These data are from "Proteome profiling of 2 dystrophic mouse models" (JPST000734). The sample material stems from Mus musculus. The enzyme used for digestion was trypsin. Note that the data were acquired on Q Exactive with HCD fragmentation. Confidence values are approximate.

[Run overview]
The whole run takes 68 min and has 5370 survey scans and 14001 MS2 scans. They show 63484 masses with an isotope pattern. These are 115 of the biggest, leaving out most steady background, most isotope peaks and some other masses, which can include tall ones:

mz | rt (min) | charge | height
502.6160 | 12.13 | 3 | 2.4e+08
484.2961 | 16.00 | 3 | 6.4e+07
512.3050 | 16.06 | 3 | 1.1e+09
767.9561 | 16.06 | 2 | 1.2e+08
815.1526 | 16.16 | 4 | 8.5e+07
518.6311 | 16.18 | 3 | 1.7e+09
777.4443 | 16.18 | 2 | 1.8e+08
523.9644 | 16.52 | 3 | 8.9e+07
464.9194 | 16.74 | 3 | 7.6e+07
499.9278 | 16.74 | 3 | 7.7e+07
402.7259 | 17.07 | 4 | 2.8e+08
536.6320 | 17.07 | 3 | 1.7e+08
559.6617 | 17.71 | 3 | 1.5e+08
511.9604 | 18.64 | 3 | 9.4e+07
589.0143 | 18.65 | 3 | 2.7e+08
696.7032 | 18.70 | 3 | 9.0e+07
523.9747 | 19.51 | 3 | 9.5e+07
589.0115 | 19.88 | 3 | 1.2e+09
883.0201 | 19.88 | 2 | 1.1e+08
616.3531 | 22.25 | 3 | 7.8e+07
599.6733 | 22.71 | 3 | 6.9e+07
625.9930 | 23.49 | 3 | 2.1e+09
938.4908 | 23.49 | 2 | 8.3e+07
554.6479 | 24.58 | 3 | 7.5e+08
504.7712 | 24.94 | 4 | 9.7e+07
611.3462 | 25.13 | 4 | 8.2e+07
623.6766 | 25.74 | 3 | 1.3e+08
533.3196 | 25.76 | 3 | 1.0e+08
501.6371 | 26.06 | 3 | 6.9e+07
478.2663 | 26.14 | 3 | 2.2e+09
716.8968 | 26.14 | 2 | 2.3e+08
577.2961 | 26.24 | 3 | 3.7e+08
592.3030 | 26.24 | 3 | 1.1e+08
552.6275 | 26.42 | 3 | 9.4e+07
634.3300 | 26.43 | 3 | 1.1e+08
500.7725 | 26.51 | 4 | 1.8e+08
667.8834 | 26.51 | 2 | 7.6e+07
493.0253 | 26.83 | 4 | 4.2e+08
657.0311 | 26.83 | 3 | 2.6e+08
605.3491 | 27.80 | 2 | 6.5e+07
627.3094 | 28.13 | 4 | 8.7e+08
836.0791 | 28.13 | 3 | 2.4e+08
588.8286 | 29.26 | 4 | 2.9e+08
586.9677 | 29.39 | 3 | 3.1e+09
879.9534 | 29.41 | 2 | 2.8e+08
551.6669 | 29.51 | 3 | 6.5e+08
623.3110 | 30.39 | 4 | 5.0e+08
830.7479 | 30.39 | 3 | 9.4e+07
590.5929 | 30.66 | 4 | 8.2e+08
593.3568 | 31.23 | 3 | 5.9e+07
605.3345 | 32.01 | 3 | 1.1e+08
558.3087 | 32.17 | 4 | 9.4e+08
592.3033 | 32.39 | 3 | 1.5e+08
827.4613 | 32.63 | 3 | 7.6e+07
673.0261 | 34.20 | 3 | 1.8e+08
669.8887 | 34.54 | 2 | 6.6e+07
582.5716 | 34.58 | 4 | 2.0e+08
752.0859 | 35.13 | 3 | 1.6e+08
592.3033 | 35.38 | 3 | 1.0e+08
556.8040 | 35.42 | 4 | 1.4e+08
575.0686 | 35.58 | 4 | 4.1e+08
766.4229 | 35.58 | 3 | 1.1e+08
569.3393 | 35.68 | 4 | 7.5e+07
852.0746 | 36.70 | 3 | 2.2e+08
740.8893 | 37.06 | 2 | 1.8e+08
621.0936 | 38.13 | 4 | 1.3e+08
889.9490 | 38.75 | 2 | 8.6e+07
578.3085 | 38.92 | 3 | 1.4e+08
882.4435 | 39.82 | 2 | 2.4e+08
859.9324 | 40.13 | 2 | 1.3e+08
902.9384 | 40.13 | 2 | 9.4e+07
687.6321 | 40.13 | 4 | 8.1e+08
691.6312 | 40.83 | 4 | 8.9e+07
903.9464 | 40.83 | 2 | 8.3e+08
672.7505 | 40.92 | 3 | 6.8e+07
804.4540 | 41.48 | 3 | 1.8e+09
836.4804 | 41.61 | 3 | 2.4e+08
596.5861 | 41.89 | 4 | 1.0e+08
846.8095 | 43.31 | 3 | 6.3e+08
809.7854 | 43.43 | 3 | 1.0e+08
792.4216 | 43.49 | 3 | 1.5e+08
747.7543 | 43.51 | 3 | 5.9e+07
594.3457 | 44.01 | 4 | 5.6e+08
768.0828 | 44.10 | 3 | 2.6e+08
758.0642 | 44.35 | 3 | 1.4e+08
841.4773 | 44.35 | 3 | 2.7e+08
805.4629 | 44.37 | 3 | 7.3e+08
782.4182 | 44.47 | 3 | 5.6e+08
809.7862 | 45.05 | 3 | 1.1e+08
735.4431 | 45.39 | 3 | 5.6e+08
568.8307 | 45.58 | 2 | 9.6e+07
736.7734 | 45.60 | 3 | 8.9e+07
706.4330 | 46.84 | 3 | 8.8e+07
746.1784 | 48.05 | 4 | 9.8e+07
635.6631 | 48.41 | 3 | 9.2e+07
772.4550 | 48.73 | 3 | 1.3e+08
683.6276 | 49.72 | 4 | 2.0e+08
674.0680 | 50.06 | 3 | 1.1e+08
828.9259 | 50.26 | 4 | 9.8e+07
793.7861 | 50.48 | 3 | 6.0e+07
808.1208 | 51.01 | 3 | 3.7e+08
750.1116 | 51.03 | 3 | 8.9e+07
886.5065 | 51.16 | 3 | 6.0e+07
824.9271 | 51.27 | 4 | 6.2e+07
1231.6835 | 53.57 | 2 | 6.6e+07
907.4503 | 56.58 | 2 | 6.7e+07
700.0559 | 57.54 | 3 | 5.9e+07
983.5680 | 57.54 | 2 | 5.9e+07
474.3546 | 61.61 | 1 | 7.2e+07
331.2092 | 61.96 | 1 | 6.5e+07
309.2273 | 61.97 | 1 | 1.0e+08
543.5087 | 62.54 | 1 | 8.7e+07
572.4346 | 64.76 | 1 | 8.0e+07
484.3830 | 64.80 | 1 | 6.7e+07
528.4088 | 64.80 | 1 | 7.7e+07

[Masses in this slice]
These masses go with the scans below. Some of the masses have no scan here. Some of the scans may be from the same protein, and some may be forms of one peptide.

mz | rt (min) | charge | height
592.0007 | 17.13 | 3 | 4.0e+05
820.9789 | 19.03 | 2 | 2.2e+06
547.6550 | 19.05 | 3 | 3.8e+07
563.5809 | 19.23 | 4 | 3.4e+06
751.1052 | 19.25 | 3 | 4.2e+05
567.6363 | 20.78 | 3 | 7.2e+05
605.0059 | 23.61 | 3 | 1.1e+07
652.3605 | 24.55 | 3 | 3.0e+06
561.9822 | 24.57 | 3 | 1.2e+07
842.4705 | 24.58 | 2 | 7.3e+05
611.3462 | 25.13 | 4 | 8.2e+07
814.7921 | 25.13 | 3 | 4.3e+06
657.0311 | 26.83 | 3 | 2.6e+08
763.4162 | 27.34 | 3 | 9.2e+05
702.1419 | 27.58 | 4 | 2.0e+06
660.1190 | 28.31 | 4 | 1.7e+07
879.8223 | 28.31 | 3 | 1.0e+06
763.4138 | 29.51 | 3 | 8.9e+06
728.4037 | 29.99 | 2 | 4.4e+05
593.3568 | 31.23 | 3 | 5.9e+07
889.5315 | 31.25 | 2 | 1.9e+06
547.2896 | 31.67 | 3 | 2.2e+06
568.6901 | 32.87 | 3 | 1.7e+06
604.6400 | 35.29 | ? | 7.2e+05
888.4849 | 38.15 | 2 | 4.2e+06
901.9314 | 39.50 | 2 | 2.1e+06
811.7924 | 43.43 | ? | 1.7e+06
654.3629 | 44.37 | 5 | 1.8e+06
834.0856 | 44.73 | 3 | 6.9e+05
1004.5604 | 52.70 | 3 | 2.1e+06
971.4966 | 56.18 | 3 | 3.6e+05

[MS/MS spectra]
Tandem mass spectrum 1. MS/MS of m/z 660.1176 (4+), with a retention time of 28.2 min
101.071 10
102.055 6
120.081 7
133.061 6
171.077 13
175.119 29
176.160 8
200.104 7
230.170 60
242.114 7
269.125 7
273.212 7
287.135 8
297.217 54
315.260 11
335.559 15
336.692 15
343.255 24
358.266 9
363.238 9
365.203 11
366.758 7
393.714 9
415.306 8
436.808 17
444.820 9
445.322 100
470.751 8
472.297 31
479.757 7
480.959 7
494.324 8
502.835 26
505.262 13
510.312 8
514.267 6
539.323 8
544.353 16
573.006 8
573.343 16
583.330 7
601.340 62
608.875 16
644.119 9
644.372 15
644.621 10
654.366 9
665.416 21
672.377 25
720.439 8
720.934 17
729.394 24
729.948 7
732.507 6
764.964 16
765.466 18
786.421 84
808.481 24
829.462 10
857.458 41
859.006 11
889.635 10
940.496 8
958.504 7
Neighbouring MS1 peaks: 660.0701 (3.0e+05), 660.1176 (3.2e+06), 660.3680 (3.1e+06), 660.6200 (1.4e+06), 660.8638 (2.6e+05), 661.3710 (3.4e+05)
Fragment annotation: immonium Q at 101.071, immonium E at 102.055, y1 at 175.119, internal AQ at 200.104, whole tag at 230.170, internal SAQ-H2O at 269.125, internal SAQ at 287.135, y3³⁺ at 297.217, a1 at 315.260, y4³⁺ at 335.559, b1 at 343.255, y3-NH3²⁺ at 436.808, y3²⁺ at 445.322, b2 at 472.297, y4-NH3²⁺ at 494.324, y4²⁺ at 502.835, a3 at 573.343, b3-H2O at 583.330, b3 at 601.340, precursor-CH4SO⁴⁺ at 644.119, precursor-CH4SO⁴⁺ isotope at 644.372, precursor-CH4SO⁴⁺ 2nd isotope at 644.621, b4-H2O at 654.366, b4 at 672.377, b5 at 729.394, b6 at 786.421, a7 at 829.462, b7 at 857.458, y3 at 889.635, b8-H2O at 940.496, b8 at 958.504
Top candidate: (tmt)-LEEAGGATSAQIEM(ox)N(deam)K(tmt)K(tmt)R
Estimated confidence: near certain
Close rivals: none

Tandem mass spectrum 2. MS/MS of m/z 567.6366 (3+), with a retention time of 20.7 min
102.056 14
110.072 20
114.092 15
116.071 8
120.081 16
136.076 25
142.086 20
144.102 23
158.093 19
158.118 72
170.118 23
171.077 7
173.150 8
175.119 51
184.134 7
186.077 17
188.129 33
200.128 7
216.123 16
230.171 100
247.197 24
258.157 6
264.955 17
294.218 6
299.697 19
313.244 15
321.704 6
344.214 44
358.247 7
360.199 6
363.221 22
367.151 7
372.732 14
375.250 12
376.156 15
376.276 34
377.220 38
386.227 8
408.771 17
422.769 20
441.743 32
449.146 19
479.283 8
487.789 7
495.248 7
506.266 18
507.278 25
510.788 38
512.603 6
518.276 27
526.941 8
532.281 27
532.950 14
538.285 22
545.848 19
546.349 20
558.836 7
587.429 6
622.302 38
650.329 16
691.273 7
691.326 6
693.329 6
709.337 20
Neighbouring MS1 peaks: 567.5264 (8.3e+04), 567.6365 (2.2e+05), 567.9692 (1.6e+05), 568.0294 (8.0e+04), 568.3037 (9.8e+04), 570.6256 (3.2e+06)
Fragment annotation: immonium E at 102.056, y1-NH3 at 158.093, y1 at 175.119, whole tag at 230.171, y2-H2O at 258.157, b1²⁺ at 294.218, b2²⁺ at 358.247, b3²⁺ at 441.743, b4²⁺ at 506.266, b1 at 587.429
Top candidate: (tmt)-K(tmt)QEELETATR plus a calcium ion in place of two protons (+37.947 Da), site not determined
Estimated confidence: long shot
Close rivals: none

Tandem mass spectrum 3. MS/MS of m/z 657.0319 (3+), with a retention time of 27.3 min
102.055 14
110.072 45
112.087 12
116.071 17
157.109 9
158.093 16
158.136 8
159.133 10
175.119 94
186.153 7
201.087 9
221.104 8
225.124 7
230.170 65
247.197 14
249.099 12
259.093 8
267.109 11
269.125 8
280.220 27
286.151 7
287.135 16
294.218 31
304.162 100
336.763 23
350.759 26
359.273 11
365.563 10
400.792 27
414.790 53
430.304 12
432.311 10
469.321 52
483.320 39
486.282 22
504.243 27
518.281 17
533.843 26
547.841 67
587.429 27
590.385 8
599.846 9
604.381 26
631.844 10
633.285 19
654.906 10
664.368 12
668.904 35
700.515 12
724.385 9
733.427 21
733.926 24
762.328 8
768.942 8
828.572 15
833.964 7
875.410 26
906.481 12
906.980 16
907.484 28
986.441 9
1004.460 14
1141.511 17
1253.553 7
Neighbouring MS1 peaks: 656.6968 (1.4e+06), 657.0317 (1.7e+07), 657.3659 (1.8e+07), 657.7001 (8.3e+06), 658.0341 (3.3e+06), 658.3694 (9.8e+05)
Fragment annotation: immonium E at 102.055, immonium H at 110.072, immonium R-NH3 at 112.087, y1-H2O at 157.109, y1-NH3 at 158.093, y1 at 175.119, internal EA at 201.087, whole tag at 230.170, internal HE-H2O at 249.099, internal EE at 259.093, internal HE at 267.109, y2-H2O at 286.151, y2-NH3 at 287.135, b1²⁺ at 294.218, y2 at 304.162, b2²⁺ at 350.759, b3²⁺ at 414.790, b4²⁺ at 483.320, y4 at 504.243, b5²⁺ at 547.841, b1 at 587.429, b6²⁺ at 604.381, y5 at 633.285, b7²⁺ at 668.904, b2 at 700.515, b8²⁺ at 733.427, b8²⁺ isotope at 733.926, y6 at 762.328, b9²⁺ at 768.942, b3 at 828.572, y7 at 875.410, y8-H2O at 986.441, y8 at 1004.460, y9 at 1141.511
Top candidate: (tmt)-K(tmt)IQHELEEAEER
Estimated confidence: toss-up
Close rivals: (tmt)-K(tmt)LQHELEEAEER (toss-up)
The sequence fits with Ile and with Leu.

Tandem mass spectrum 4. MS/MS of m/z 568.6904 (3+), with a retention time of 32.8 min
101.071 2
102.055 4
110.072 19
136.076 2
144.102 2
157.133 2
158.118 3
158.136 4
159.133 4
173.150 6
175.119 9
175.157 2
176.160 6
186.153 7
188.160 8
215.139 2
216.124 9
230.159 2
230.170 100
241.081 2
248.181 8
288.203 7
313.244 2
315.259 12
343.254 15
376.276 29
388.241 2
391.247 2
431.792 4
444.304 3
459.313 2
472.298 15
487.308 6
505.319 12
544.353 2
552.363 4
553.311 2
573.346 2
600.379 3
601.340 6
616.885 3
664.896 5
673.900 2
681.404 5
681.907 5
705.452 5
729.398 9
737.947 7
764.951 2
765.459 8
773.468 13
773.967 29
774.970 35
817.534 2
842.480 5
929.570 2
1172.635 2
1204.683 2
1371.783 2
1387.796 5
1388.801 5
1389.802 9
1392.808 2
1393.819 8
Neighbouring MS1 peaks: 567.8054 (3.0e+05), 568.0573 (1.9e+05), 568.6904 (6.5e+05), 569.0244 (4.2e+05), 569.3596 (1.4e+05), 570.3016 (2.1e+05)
Fragment annotation: immonium Q at 101.071, immonium E at 102.055, whole tag at 230.170, a1 at 315.259, b1 at 343.254, y1 at 376.276, y3²⁺ at 431.792, a2 at 444.304, b2 at 472.298, y2-H2O at 487.308, y2 at 505.319, y5²⁺ at 552.363, a3 at 573.346, b6²⁺ at 600.379, b3 at 601.340, y6²⁺ at 616.885, b7²⁺ at 664.896, y7²⁺ at 681.404, y7²⁺ isotope at 681.907, b4 at 729.398, b5 at 842.480
Top candidate: (tmt)-LEEQLK(tmt)EK(tmt)
Estimated confidence: near certain
Close rivals: none

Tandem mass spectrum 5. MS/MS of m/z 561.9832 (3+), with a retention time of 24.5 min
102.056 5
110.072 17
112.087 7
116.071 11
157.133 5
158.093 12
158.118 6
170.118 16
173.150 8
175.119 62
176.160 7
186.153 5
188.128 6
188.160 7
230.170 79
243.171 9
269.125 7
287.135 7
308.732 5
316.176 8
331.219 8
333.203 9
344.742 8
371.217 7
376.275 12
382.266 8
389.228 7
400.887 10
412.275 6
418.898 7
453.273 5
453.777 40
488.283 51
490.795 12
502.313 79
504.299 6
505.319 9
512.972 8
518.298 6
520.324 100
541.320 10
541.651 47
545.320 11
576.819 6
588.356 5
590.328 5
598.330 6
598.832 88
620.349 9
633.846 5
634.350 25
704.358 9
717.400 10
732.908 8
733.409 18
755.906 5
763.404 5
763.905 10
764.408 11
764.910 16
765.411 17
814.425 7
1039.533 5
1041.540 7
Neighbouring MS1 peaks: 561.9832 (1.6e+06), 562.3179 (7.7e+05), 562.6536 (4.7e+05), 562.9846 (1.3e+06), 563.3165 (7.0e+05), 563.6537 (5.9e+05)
Fragment annotation: immonium E at 102.056, immonium R-NH3 at 112.087, y1-NH3 at 158.093, y1 at 175.119, whole tag at 230.170, y2-NH3 at 287.135, b1 at 331.219, b2²⁺ at 344.742, y4 at 488.283, b4²⁺ at 490.795, b5²⁺ at 541.320, b6²⁺ at 598.832, b7²⁺ at 634.350, y6 at 704.358
Top candidate: (tmt)-TK(tmt)YETDAIQ(deam)R
Estimated confidence: near certain
Close rivals: none

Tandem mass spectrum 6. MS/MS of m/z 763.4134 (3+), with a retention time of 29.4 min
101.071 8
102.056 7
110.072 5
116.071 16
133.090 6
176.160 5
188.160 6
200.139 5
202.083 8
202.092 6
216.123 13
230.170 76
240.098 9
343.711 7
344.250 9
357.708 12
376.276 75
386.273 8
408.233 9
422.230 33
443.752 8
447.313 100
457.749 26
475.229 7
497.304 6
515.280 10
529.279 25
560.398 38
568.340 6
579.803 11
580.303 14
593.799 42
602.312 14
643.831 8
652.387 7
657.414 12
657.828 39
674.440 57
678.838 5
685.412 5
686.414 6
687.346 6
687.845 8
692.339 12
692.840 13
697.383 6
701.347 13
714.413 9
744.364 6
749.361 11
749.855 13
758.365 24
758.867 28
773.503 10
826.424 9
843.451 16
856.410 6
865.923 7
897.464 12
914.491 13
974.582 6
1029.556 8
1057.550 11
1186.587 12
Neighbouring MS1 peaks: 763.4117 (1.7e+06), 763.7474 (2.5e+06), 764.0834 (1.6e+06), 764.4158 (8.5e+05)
Fragment annotation: immonium Q at 101.071, immonium E at 102.056, internal SN at 202.083, whole tag at 230.170, b4²⁺ at 357.708, y1 at 376.276, b1 at 386.273, b5²⁺ at 422.230, y2 at 447.313, b6²⁺ at 457.749, b2-NH3 at 497.304, b7²⁺ at 529.279, y3 at 560.398, b3-NH3 at 568.340, b8²⁺ at 593.799, y4-NH3 at 657.414, b9²⁺ at 657.828, y4 at 674.440, a4 at 686.414, b10-H2O²⁺ at 692.339, b10-H2O²⁺ isotope at 692.840, b4-NH3 at 697.383, b10²⁺ at 701.347, b4 at 714.413, b11-H2O²⁺ at 749.361, b11-NH3²⁺ at 749.855, b11²⁺ at 758.365, b11²⁺ isotope at 758.867, y5 at 773.503, b5-NH3 at 826.424, b5 at 843.451, b13-NH3²⁺ at 856.410, b6-NH3 at 897.464, b6 at 914.491, y7 at 974.582, a7 at 1029.556, b7 at 1057.550, b8 at 1186.587
Top candidate: (tmt)-RQAEEAE(me)EQSNVNLAK(tmt)
Estimated confidence: very likely
Close rivals: none

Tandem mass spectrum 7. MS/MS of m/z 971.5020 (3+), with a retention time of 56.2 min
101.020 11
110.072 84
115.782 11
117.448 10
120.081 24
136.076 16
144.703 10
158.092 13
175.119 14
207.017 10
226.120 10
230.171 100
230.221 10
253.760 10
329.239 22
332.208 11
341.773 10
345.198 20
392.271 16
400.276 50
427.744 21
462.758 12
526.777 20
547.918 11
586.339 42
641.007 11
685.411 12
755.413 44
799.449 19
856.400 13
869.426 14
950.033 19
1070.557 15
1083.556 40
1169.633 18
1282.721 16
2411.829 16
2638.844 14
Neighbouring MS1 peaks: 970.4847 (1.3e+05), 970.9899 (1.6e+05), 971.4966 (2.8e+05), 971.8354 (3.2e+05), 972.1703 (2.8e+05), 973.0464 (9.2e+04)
Fragment annotation: -
Top candidate: unknown

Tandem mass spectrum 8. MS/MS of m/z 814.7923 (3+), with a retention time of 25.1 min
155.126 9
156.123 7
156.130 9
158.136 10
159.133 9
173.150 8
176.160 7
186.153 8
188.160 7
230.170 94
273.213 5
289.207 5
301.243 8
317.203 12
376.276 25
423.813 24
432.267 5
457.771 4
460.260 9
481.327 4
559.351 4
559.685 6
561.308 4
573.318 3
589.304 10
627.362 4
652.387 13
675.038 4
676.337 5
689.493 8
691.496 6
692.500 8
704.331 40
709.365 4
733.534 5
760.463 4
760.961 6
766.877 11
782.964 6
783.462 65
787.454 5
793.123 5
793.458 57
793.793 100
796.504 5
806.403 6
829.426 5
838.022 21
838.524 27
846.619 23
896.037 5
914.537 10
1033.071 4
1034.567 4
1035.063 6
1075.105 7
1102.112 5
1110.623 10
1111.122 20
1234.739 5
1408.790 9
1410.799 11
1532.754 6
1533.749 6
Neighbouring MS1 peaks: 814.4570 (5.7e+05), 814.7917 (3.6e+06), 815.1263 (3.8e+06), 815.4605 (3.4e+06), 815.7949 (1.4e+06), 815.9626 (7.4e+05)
Fragment annotation: whole tag at 230.170, a1 at 289.207, b1 at 317.203, y1 at 376.276, y3²⁺ at 423.813, a2 at 432.267, b2 at 460.260, y4²⁺ at 481.327, a3 at 561.308, b3 at 589.304, a4 at 676.337, b4 at 704.331, y2 at 733.534, precursor-CH4SO³⁺ at 793.458, precursor-CH4SO³⁺ isotope at 793.793, y8²⁺ at 796.504, y3 at 846.619, y7 at 1234.739, b10-CH4SO at 1532.754, b10-CH4SO isotope at 1533.749
Top candidate: (tmt)-SE(me)EDM(ox)K(tmt)GSEDLK(tmt)K(tmt)
Estimated confidence: very likely
Close rivals: none

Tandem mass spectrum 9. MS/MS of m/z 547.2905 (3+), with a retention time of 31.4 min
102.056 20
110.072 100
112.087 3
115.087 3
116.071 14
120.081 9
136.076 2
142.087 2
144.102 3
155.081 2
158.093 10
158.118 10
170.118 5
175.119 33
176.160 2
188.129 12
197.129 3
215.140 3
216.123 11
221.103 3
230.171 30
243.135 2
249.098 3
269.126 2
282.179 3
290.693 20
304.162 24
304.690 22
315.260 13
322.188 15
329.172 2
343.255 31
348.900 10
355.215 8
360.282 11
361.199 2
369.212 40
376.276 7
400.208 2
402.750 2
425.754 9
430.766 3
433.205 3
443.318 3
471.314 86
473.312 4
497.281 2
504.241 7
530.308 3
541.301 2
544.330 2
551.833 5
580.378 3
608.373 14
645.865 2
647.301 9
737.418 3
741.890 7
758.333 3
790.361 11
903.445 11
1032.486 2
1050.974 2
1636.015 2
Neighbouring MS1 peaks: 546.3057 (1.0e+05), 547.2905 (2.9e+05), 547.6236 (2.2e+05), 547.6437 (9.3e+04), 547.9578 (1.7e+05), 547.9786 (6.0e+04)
Fragment annotation: immonium E at 102.056, immonium H at 110.072, immonium R-NH3 at 112.087, y1-NH3 at 158.093, y1 at 175.119, internal EL-CO at 215.140, whole tag at 230.171, internal EL at 243.135, y2 at 304.162, b3²⁺ at 304.690, a1 at 315.260, b1 at 343.255, b4²⁺ at 369.212, internal LE(me)E(me) at 400.208, b5²⁺ at 425.754, y3 at 433.205, a2 at 443.318, b2 at 471.314, b6²⁺ at 497.281, y4 at 504.241, a3 at 580.378, b3 at 608.373, y5 at 647.301, b4 at 737.418, y6 at 790.361, y7 at 903.445, y8 at 1032.486
Top candidate: (tmt)-IQHELE(me)E(me)AEER
Estimated confidence: toss-up
Close rivals: (tmt)-LQHELE(me)E(me)AEER (toss-up)
The sequence fits with Ile and with Leu.

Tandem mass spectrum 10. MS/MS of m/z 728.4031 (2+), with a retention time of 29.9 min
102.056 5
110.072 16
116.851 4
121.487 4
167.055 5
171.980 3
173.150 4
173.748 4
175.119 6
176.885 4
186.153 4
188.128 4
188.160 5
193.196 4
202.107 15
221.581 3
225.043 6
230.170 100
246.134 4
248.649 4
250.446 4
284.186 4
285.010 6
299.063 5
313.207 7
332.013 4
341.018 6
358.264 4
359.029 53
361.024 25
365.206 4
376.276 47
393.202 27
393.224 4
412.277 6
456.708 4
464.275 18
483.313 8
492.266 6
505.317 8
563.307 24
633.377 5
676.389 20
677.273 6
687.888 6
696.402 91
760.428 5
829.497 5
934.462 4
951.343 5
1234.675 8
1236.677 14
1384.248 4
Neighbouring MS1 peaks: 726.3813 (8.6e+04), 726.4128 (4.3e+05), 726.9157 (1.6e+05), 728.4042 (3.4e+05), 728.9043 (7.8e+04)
Fragment annotation: immonium E at 102.056, whole tag at 230.170, y1-H2O at 358.264, a1 at 365.206, y1 at 376.276, b1 at 393.202, a2 at 464.275, b2 at 492.266, y2 at 505.317, b3 at 563.307, y3 at 633.377, b4 at 676.389, precursor-CH4SO²⁺ at 696.402, y5-CH4SO at 829.497, b6-NH3 at 934.462
Top candidate: (tmt)-M(diox)VALM(ox)QEK(tmt)
Estimated confidence: very likely
Close rivals: none

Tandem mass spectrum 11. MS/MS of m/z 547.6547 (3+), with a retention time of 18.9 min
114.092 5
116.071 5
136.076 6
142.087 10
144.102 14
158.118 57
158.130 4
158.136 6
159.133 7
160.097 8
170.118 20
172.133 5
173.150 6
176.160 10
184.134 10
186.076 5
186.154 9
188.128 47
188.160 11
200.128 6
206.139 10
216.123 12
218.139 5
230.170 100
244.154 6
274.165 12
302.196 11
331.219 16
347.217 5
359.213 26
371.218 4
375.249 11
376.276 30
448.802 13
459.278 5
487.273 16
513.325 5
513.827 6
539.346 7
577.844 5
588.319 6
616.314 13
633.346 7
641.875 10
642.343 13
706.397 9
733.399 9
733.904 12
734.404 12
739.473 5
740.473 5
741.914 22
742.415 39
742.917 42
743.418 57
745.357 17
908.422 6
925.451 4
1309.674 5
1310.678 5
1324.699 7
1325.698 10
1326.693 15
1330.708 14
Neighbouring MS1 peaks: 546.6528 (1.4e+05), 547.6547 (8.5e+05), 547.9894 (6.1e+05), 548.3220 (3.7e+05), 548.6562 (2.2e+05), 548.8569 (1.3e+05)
Fragment annotation: immonium Y at 136.076, whole tag at 230.170, a1 at 331.219, b1 at 359.213, y1 at 376.276, y3²⁺ at 448.802, a2 at 459.278, b2 at 487.273, y4²⁺ at 513.325, y4²⁺ isotope at 513.827, y5²⁺ at 577.844, a3 at 588.319, b3 at 616.314, b6²⁺ at 633.346, y6²⁺ at 641.875, b4 at 745.357, b5 at 908.422
Top candidate: (tmt)-EQEEYK(tmt)K(tmt)
Estimated confidence: near certain
Close rivals: none

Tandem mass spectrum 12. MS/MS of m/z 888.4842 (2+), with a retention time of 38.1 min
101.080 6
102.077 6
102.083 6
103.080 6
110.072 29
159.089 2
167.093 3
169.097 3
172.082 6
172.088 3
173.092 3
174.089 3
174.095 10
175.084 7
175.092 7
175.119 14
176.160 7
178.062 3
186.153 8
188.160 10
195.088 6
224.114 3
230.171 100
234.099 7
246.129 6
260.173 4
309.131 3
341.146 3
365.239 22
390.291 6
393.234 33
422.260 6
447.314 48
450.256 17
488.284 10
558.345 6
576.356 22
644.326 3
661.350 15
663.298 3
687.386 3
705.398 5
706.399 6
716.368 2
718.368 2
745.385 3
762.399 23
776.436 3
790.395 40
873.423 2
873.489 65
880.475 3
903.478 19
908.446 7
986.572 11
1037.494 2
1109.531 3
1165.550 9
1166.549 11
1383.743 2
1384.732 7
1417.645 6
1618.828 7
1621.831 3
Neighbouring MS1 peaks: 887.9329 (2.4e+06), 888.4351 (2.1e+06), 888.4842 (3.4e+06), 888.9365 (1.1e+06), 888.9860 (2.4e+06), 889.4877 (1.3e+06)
Fragment annotation: -
Top candidate: unassigned

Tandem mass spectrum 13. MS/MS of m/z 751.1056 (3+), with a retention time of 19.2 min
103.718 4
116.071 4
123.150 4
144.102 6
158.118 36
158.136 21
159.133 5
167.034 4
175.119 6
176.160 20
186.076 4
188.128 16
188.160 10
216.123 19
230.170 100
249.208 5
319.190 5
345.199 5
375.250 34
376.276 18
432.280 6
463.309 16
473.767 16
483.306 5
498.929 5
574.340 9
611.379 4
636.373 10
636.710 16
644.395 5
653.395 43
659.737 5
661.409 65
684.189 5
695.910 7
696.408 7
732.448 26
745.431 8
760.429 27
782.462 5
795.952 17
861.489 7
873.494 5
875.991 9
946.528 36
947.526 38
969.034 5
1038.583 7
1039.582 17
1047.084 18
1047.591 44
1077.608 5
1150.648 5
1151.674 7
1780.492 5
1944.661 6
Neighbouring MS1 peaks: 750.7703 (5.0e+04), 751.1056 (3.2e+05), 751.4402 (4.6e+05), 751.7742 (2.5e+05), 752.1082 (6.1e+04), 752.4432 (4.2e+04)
Fragment annotation: whole tag at 230.170, b1 at 345.199, y1 at 376.276, y2 at 463.309, b4²⁺ at 473.767, internal SK(tmt)E at 574.340, y11³⁺ at 636.373, y11³⁺ isotope at 636.710, y8-H2O²⁺ at 644.395, y8²⁺ at 653.395, y4 at 661.409, b6²⁺ at 695.910, b6²⁺ isotope at 696.408, y5 at 732.448, precursor-NH3³⁺ at 745.431, b7²⁺ at 760.429, b8²⁺ at 795.952, y6 at 861.489, b4 at 946.528, b4 isotope at 947.526
Top candidate: (tmt)-DK(tmt)EDSK(tmt)EAPTSK(tmt)
Estimated confidence: near certain
Close rivals: none

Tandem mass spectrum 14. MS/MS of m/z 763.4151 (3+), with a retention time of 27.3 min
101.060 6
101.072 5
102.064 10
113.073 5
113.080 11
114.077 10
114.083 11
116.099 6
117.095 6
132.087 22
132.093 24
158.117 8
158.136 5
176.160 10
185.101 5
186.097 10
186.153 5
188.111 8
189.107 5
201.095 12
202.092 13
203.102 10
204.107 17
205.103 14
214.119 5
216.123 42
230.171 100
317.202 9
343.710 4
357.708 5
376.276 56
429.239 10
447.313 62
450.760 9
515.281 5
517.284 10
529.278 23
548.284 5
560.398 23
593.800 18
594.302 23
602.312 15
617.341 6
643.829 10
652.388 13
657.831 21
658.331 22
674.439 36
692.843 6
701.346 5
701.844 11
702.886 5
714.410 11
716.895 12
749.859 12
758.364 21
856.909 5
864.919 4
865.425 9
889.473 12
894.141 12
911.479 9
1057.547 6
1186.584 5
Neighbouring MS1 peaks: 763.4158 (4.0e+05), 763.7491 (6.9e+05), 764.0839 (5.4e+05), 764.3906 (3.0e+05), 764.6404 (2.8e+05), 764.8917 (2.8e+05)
Same precursor as scan 6, but 2 min earlier. A modification may sit on another residue here, which would move the fragments between the two sites. Shared peaks include scan 6's b8²⁺, b9²⁺, b10²⁺, b11²⁺, y1, y2, y3 and y4.
Fragment annotation: immonium Q at 101.072, whole tag at 230.171, b4²⁺ at 357.708, y1 at 376.276, b5²⁺ at 429.239, y2 at 447.313, b7²⁺ at 529.278, y3 at 560.398, b8²⁺ at 593.800, b8²⁺ isotope at 594.302, b9²⁺ at 657.831, b9²⁺ isotope at 658.331, y4 at 674.439, b10²⁺ at 701.346, b4 at 714.410, b11-NH3²⁺ at 749.859, b11²⁺ at 758.364, b13²⁺ at 864.919, b13²⁺ isotope at 865.425, b6-NH3 at 911.479, b7 at 1057.547, b8 at 1186.584
Top candidate: (tmt)-RQAEE(me)AEEQSNVNLAK(tmt)
Estimated confidence: very likely
Close rivals: none

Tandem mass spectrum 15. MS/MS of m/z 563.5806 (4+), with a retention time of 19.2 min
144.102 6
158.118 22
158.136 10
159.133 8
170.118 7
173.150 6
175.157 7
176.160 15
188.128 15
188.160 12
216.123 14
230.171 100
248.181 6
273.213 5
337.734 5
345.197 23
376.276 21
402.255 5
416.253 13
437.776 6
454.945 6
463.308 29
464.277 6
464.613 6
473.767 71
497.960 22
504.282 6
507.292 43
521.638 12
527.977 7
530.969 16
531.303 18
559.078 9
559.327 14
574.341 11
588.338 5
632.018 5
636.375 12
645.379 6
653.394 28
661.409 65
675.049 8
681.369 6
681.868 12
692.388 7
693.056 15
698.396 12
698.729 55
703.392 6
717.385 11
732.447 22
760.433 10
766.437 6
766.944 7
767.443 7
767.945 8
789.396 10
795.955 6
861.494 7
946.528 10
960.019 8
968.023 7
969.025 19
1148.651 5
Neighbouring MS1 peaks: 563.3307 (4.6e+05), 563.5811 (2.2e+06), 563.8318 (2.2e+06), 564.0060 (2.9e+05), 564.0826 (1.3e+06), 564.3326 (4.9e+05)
Same neutral mass as scan 13, in a different charge state and at about the same time. The peaks in common include that scan's b8²⁺, y1, y2, y4, y5, y6, y8²⁺ and y11³⁺.
Fragment annotation: whole tag at 230.171, b1 at 345.197, y1 at 376.276, b3²⁺ at 416.253, y2 at 463.308, b6³⁺ at 464.277, b6³⁺ isotope at 464.613, b4²⁺ at 473.767, b7³⁺ at 507.292, b8³⁺ at 530.969, b8³⁺ isotope at 531.303, precursor-H2O⁴⁺ at 559.078, precursor-NH3⁴⁺ at 559.327, internal SK(tmt)E at 574.341, y11³⁺ at 636.375, internal SK(tmt)EA at 645.379, y8²⁺ at 653.394, y4 at 661.409, y5 at 732.447, b7²⁺ at 760.433, b8²⁺ at 795.955, y6 at 861.494, b4 at 946.528
Top candidate: (tmt)-DK(tmt)EDSK(tmt)EAPTSK(tmt)
Estimated confidence: near certain
Close rivals: none

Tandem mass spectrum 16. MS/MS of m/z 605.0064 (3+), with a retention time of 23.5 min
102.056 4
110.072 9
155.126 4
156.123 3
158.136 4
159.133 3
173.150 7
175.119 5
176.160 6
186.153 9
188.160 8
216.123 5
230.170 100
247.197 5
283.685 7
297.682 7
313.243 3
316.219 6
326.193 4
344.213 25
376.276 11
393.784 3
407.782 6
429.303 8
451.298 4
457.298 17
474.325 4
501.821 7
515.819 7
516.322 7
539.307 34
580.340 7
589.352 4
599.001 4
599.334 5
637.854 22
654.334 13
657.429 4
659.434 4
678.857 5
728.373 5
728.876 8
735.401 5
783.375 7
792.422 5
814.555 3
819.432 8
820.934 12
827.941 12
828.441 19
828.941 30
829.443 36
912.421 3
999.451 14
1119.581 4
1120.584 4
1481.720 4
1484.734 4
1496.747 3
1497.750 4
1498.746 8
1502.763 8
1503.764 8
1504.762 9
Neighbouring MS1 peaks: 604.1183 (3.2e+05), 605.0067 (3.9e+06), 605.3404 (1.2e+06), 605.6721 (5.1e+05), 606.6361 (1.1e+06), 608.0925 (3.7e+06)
Fragment annotation: immonium E at 102.056, whole tag at 230.170, a1 at 316.219, b1 at 344.213, y1 at 376.276, b3²⁺ at 407.782, a2 at 429.303, b4²⁺ at 451.298, b2 at 457.298, b5²⁺ at 515.819, b5²⁺ isotope at 516.322, y2 at 539.307, b6²⁺ at 580.340, precursor-H2O³⁺ at 599.001, precursor-NH3³⁺ at 599.334, b7²⁺ at 637.854, y3 at 654.334, y7²⁺ at 678.857, y8²⁺ at 735.401, y4 at 783.375, b3 at 814.555, y5 at 912.421, y6 at 999.451
Top candidate: (tmt)-NLK(tmt)SEEDM(diox)K(tmt)
Estimated confidence: very likely
Close rivals: none

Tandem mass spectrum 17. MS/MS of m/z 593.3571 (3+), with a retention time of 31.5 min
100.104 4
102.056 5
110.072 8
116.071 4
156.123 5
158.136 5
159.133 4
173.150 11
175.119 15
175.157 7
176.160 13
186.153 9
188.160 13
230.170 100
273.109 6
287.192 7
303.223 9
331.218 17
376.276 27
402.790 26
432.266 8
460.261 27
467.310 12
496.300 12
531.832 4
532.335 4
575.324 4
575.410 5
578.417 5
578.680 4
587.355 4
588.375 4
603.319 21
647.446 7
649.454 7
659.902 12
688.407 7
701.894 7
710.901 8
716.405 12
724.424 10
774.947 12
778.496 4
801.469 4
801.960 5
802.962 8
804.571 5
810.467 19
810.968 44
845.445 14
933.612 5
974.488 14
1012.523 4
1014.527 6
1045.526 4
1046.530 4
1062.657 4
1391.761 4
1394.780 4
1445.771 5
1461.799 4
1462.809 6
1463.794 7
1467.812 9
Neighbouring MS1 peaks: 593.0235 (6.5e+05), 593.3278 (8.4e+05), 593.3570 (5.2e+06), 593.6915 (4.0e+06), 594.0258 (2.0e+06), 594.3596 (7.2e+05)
Fragment annotation: immonium E at 102.056, whole tag at 230.170, a1 at 303.223, b1 at 331.218, y1 at 376.276, y3²⁺ at 402.790, a2 at 432.266, b2 at 460.261, y4²⁺ at 467.310, y5²⁺ at 531.832, y5²⁺ isotope at 532.335, a3 at 575.324, precursor-H2O³⁺ at 587.355, y6²⁺ at 588.375, b3 at 603.319, y7²⁺ at 659.902, a4 at 688.407, b8²⁺ at 701.894, b4 at 716.405, y8²⁺ at 724.424, y3 at 804.571, b5 at 845.445, y4 at 933.612, b6 at 974.488, b7 at 1045.526, b7 isotope at 1046.530, y5 at 1062.657
Top candidate: (tmt)-TEE(me)LEEAK(tmt)K(tmt)
Estimated confidence: very likely
Close rivals: none

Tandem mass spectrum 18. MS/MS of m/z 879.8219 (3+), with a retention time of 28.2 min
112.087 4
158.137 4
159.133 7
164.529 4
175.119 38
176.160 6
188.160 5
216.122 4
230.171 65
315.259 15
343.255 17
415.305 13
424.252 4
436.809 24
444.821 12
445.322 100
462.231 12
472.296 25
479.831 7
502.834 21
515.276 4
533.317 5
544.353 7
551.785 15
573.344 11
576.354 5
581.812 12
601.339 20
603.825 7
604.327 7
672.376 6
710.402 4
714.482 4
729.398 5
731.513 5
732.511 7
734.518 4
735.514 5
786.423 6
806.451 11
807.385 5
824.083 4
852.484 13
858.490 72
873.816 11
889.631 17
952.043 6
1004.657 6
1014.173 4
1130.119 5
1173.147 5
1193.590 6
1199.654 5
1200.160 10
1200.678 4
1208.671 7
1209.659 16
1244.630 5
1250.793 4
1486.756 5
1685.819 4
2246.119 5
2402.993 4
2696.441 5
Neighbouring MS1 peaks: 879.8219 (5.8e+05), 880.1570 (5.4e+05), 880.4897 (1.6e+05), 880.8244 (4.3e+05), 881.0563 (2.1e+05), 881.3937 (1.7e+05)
The same neutral mass as scan 1, at another charge and at about the same time. Shared peaks include scan 1's b3, b4, b5, b6, y1, y3, y3²⁺ and y4²⁺.
Fragment annotation: immonium R-NH3 at 112.087, y1 at 175.119, whole tag at 230.171, a1 at 315.259, b1 at 343.255, y3-NH3²⁺ at 436.809, y3²⁺ at 445.322, b2 at 472.296, y4²⁺ at 502.834, y5-CH4SO²⁺ at 544.353, a3 at 573.344, y5²⁺ at 576.354, b3 at 601.339, b4 at 672.376, b5 at 729.398, b6 at 786.423, precursor-CH4SO³⁺ at 858.490, precursor-H2O³⁺ at 873.816, y3 at 889.631, y4 at 1004.657, b11 at 1244.630, b13 at 1486.756
Top candidate: (tmt)-LEEAGGATSAQIEM(ox)N(deam)K(tmt)K(tmt)R
Estimated confidence: very likely
Close rivals: none

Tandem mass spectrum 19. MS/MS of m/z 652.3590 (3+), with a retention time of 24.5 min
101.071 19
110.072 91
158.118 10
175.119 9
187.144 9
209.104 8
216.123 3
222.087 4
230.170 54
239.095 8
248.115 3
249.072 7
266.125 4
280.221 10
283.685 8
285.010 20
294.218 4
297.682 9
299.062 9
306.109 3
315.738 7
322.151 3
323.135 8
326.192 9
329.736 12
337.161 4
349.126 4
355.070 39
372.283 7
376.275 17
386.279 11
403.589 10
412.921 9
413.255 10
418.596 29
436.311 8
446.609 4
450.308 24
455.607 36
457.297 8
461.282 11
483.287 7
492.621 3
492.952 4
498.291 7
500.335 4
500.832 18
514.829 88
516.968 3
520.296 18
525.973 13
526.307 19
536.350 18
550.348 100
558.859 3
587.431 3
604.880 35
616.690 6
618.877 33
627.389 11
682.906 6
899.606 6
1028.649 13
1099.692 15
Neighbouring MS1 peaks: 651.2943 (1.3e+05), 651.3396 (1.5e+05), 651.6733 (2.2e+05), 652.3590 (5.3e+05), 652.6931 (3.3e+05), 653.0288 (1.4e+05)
Fragment annotation: immonium Q at 101.071, immonium H at 110.072, internal AH at 209.104, whole tag at 230.170, y2 at 249.072, internal HQ at 266.125, b1²⁺ at 294.218, b2²⁺ at 329.736, internal AHQ at 337.161, b3²⁺ at 386.279, b4²⁺ at 450.308, b5²⁺ at 514.829, b6²⁺ at 550.348, b1 at 587.431, b7²⁺ at 618.877, b8²⁺ at 682.906, b4 at 899.606, b5 at 1028.649, b6 at 1099.692
Top candidate: (tmt)-K(tmt)ALQEAHQQTLDD
Estimated confidence: near certain
Close rivals: none

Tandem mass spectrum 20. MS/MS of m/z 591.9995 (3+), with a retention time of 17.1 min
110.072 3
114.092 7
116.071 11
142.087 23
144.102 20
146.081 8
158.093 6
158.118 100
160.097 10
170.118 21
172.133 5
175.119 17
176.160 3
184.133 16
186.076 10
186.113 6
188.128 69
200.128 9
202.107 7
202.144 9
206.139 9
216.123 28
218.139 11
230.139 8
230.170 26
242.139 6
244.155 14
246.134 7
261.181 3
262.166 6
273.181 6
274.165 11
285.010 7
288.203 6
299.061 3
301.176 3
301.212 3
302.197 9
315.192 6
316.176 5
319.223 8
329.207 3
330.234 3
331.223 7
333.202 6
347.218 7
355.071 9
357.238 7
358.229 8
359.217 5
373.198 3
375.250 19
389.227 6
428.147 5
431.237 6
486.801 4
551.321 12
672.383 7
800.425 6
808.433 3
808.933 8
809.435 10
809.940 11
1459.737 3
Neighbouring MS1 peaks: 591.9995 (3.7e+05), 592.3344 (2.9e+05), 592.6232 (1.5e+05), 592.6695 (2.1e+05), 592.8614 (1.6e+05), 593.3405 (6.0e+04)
Fragment annotation: y1-NH3 at 158.093, y1 at 175.119, y3²⁺ at 216.123, whole tag at 230.170, a1 at 330.234, b1 at 358.229, y3 at 431.237, b4²⁺ at 486.801, b5²⁺ at 551.321, b7²⁺ at 672.383
Top candidate: (tmt)-QQEK(tmt)ELEQQR
Estimated confidence: very likely
Close rivals: none

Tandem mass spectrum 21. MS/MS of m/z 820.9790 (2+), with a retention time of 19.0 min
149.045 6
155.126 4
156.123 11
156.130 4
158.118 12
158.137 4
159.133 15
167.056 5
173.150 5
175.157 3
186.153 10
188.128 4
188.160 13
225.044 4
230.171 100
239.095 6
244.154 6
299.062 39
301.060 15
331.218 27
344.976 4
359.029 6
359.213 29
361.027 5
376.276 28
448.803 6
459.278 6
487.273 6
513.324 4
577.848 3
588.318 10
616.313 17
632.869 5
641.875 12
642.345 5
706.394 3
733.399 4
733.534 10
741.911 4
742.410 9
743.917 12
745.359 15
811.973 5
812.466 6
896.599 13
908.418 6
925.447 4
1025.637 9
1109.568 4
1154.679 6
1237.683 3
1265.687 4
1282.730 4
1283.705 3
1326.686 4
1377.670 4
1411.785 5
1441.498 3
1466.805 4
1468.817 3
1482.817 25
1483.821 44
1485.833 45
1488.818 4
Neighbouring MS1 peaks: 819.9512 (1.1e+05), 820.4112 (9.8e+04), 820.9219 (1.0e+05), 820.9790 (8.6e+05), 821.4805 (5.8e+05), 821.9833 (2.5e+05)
Same neutral mass as scan 11, in a different charge state and at about the same time. The peaks in common include scan 11's b2, b3, b4, b5, y1, y4²⁺, y5²⁺ and y6²⁺.
Fragment annotation: whole tag at 230.171, a1 at 331.218, b1 at 359.213, y1 at 376.276, a2 at 459.278, b2 at 487.273, y4²⁺ at 513.324, y5²⁺ at 577.848, a3 at 588.318, b3 at 616.313, y6-H2O²⁺ at 632.869, y6²⁺ at 641.875, y2 at 733.534, b4 at 745.359, precursor-H2O²⁺ at 811.973, precursor-NH3²⁺ at 812.466, y3 at 896.599, b5 at 908.418, y4 at 1025.637, y5 at 1154.679, a6 at 1237.683, b6 at 1265.687, y6 at 1282.730
Top candidate: (tmt)-EQEEYK(tmt)K(tmt)
Estimated confidence: near certain
Close rivals: none

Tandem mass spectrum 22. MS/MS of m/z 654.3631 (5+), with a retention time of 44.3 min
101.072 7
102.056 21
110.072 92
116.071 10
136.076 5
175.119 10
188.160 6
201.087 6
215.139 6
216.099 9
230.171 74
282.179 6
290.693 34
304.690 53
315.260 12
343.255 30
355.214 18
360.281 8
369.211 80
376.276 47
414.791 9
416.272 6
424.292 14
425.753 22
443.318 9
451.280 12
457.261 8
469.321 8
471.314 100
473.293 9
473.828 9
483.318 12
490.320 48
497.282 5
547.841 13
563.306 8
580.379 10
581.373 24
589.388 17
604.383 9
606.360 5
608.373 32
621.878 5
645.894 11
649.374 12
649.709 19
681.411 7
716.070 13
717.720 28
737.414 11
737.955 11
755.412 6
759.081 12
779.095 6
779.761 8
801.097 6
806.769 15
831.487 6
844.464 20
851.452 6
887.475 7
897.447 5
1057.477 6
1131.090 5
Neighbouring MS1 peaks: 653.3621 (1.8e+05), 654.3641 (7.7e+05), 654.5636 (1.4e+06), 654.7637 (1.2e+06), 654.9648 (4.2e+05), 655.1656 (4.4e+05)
Fragment annotation: immonium Q at 101.072, immonium E at 102.056, immonium H at 110.072, whole tag at 230.171, y1 at 376.276, b3²⁺ at 414.791, y2-NH3 at 473.293, b4²⁺ at 483.318, y2 at 490.320, b5²⁺ at 547.841, y3 at 589.388, b6²⁺ at 604.383, y11²⁺ at 737.414
Top candidate: (tmt)-K(tmt)IQHELEEAEERADIAE(me)SQVNK(tmt)
Estimated confidence: long shot
Close rivals: (tmt)-K(tmt)IQHELE(me)EAEERADIAESQVNK(tmt) (long shot); (tmt)-K(tmt)IQHELEE(me)AEERADIAESQVNK(tmt) (long shot); (tmt)-K(tmt)IQHELEEAE(me)ERADIAESQVNK(tmt) (long shot)
Localization is not certain.

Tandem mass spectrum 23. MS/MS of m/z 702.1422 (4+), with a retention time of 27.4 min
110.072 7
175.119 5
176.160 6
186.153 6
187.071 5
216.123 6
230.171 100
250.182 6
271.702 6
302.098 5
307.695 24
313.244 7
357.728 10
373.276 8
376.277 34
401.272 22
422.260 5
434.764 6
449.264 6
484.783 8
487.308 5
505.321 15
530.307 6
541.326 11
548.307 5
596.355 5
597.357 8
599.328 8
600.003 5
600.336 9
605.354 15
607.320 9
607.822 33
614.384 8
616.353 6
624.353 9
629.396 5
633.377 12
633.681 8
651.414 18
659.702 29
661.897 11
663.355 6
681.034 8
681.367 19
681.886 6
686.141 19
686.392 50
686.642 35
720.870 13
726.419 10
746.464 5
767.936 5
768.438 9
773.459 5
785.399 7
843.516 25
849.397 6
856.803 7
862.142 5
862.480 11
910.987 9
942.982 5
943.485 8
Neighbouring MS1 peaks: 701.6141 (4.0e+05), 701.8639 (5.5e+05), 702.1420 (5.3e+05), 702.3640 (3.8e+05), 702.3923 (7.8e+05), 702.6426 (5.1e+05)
Fragment annotation: whole tag at 230.171, b2²⁺ at 250.182, b3²⁺ at 307.695, y1 at 376.277, y5²⁺ at 422.260, y2-H2O at 487.308, y2 at 505.321, b3-NH3 at 597.357, b3 at 614.384, y3-NH3 at 616.353, y3 at 633.377, y7²⁺ at 651.414, precursor-CH4SO⁴⁺ at 686.141, precursor-CH4SO⁴⁺ isotope at 686.392, precursor-CH4SO⁴⁺ 2nd isotope at 686.642, y4 at 746.464, y5 at 843.516, b6-NH3 at 943.485
Top candidate: (tmt)-IRDQM(ox)AATEQDK(tmt)TPLQQ(deam)K(tmt)
Estimated confidence: very likely
Close rivals: none

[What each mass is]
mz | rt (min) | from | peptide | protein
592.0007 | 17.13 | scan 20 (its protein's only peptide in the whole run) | (tmt)-QQEK(tmt)ELEQQR | Prrc2c (rests on one peptide)
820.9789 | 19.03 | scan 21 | (tmt)-EQEEYK(tmt)K(tmt) | Myh4 (or a close relative)
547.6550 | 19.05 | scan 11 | (tmt)-EQEEYK(tmt)K(tmt) | Myh4 (or a close relative)
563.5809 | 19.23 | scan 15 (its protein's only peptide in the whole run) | (tmt)-DK(tmt)EDSK(tmt)EAPTSK(tmt) | Trdn (rests on one peptide)
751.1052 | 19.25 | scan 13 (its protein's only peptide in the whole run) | (tmt)-DK(tmt)EDSK(tmt)EAPTSK(tmt) | Trdn (rests on one peptide)
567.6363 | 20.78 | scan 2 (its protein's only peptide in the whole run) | (tmt)-K(tmt)QEELETATR, carrying a calcium ion in place of two protons (+37.947 Da) at an undetermined site (only a guess) | Gpd2, if the peptide is right (rests on one peptide)
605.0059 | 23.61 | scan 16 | (tmt)-NLK(tmt)SEEDM(diox)K(tmt) | Mb
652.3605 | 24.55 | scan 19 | (tmt)-K(tmt)ALQEAHQQTLDD | Myh4 (or a close relative)
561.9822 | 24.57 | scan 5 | (tmt)-TK(tmt)YETDAIQ(deam)R | Myh4 (or a close relative)
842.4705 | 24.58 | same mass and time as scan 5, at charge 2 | (tmt)-TK(tmt)YETDAIQ(deam)R | Myh4 (or a close relative)
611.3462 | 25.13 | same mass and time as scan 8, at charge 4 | (tmt)-SE(me)EDM(ox)K(tmt)GSEDLK(tmt)K(tmt) | Mb
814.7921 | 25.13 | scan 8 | (tmt)-SE(me)EDM(ox)K(tmt)GSEDLK(tmt)K(tmt) | Mb
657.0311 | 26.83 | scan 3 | (tmt)-K(tmt)IQHELEEAEER (I or L uncertain) | Myh4 (or a close relative)
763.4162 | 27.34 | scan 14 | (tmt)-RQAEE(me)AEEQSNVNLAK(tmt) | Myh4 (or a close relative)
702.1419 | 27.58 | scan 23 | (tmt)-IRDQM(ox)AATEQDK(tmt)TPLQQ(deam)K(tmt) | Atp2a1
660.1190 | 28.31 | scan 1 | (tmt)-LEEAGGATSAQIEM(ox)N(deam)K(tmt)K(tmt)R | Myh4 (or a close relative)
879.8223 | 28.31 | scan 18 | (tmt)-LEEAGGATSAQIEM(ox)N(deam)K(tmt)K(tmt)R | Myh4 (or a close relative)
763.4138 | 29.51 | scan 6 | (tmt)-RQAEEAE(me)EQSNVNLAK(tmt) | Myh4 (or a close relative)
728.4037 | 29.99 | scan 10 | (tmt)-M(diox)VALM(ox)QEK(tmt) | Myh4 (or a close relative)
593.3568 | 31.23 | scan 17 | (tmt)-TEE(me)LEEAK(tmt)K(tmt) | Myh4 (or a close relative)
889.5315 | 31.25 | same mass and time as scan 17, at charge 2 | (tmt)-TEE(me)LEEAK(tmt)K(tmt) | Myh4 (or a close relative)
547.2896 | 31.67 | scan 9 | (tmt)-IQHELE(me)E(me)AEER (I or L uncertain) | Myh4 (or a close relative)
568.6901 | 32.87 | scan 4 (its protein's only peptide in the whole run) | (tmt)-LEEQLK(tmt)EK(tmt) | Eea1 (rests on one peptide)
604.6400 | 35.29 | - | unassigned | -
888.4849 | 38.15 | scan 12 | unassigned | -
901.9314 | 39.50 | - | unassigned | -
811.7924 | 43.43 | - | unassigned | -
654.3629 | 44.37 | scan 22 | (tmt)-K(tmt)IQHELEEAEERADIAE(me)SQVNK(tmt) (only a guess) | Myh4 (or a close relative), if the peptide is right
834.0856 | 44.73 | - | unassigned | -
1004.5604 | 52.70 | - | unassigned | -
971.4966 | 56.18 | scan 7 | unassigned | -

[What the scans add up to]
- Scans 1, 3, 5, 6, 9, 10, 11, 14, 17, 18, 19 and 21: 9 peptides of Myosin-4 (Myh4, Q5SX39). These scans cover residues 500-506, 881-888, 1001-1013, 1154-1171, 1377-1395, 1884-1899 and 1902-1913 of its 1939 residues. Each could also come from a close relative. Scan 22 may belong here too.
- Scans 8 and 16: 2 peptides of Myoglobin (Mb, P04247). These scans cover residues 49-64 of its 154 residues.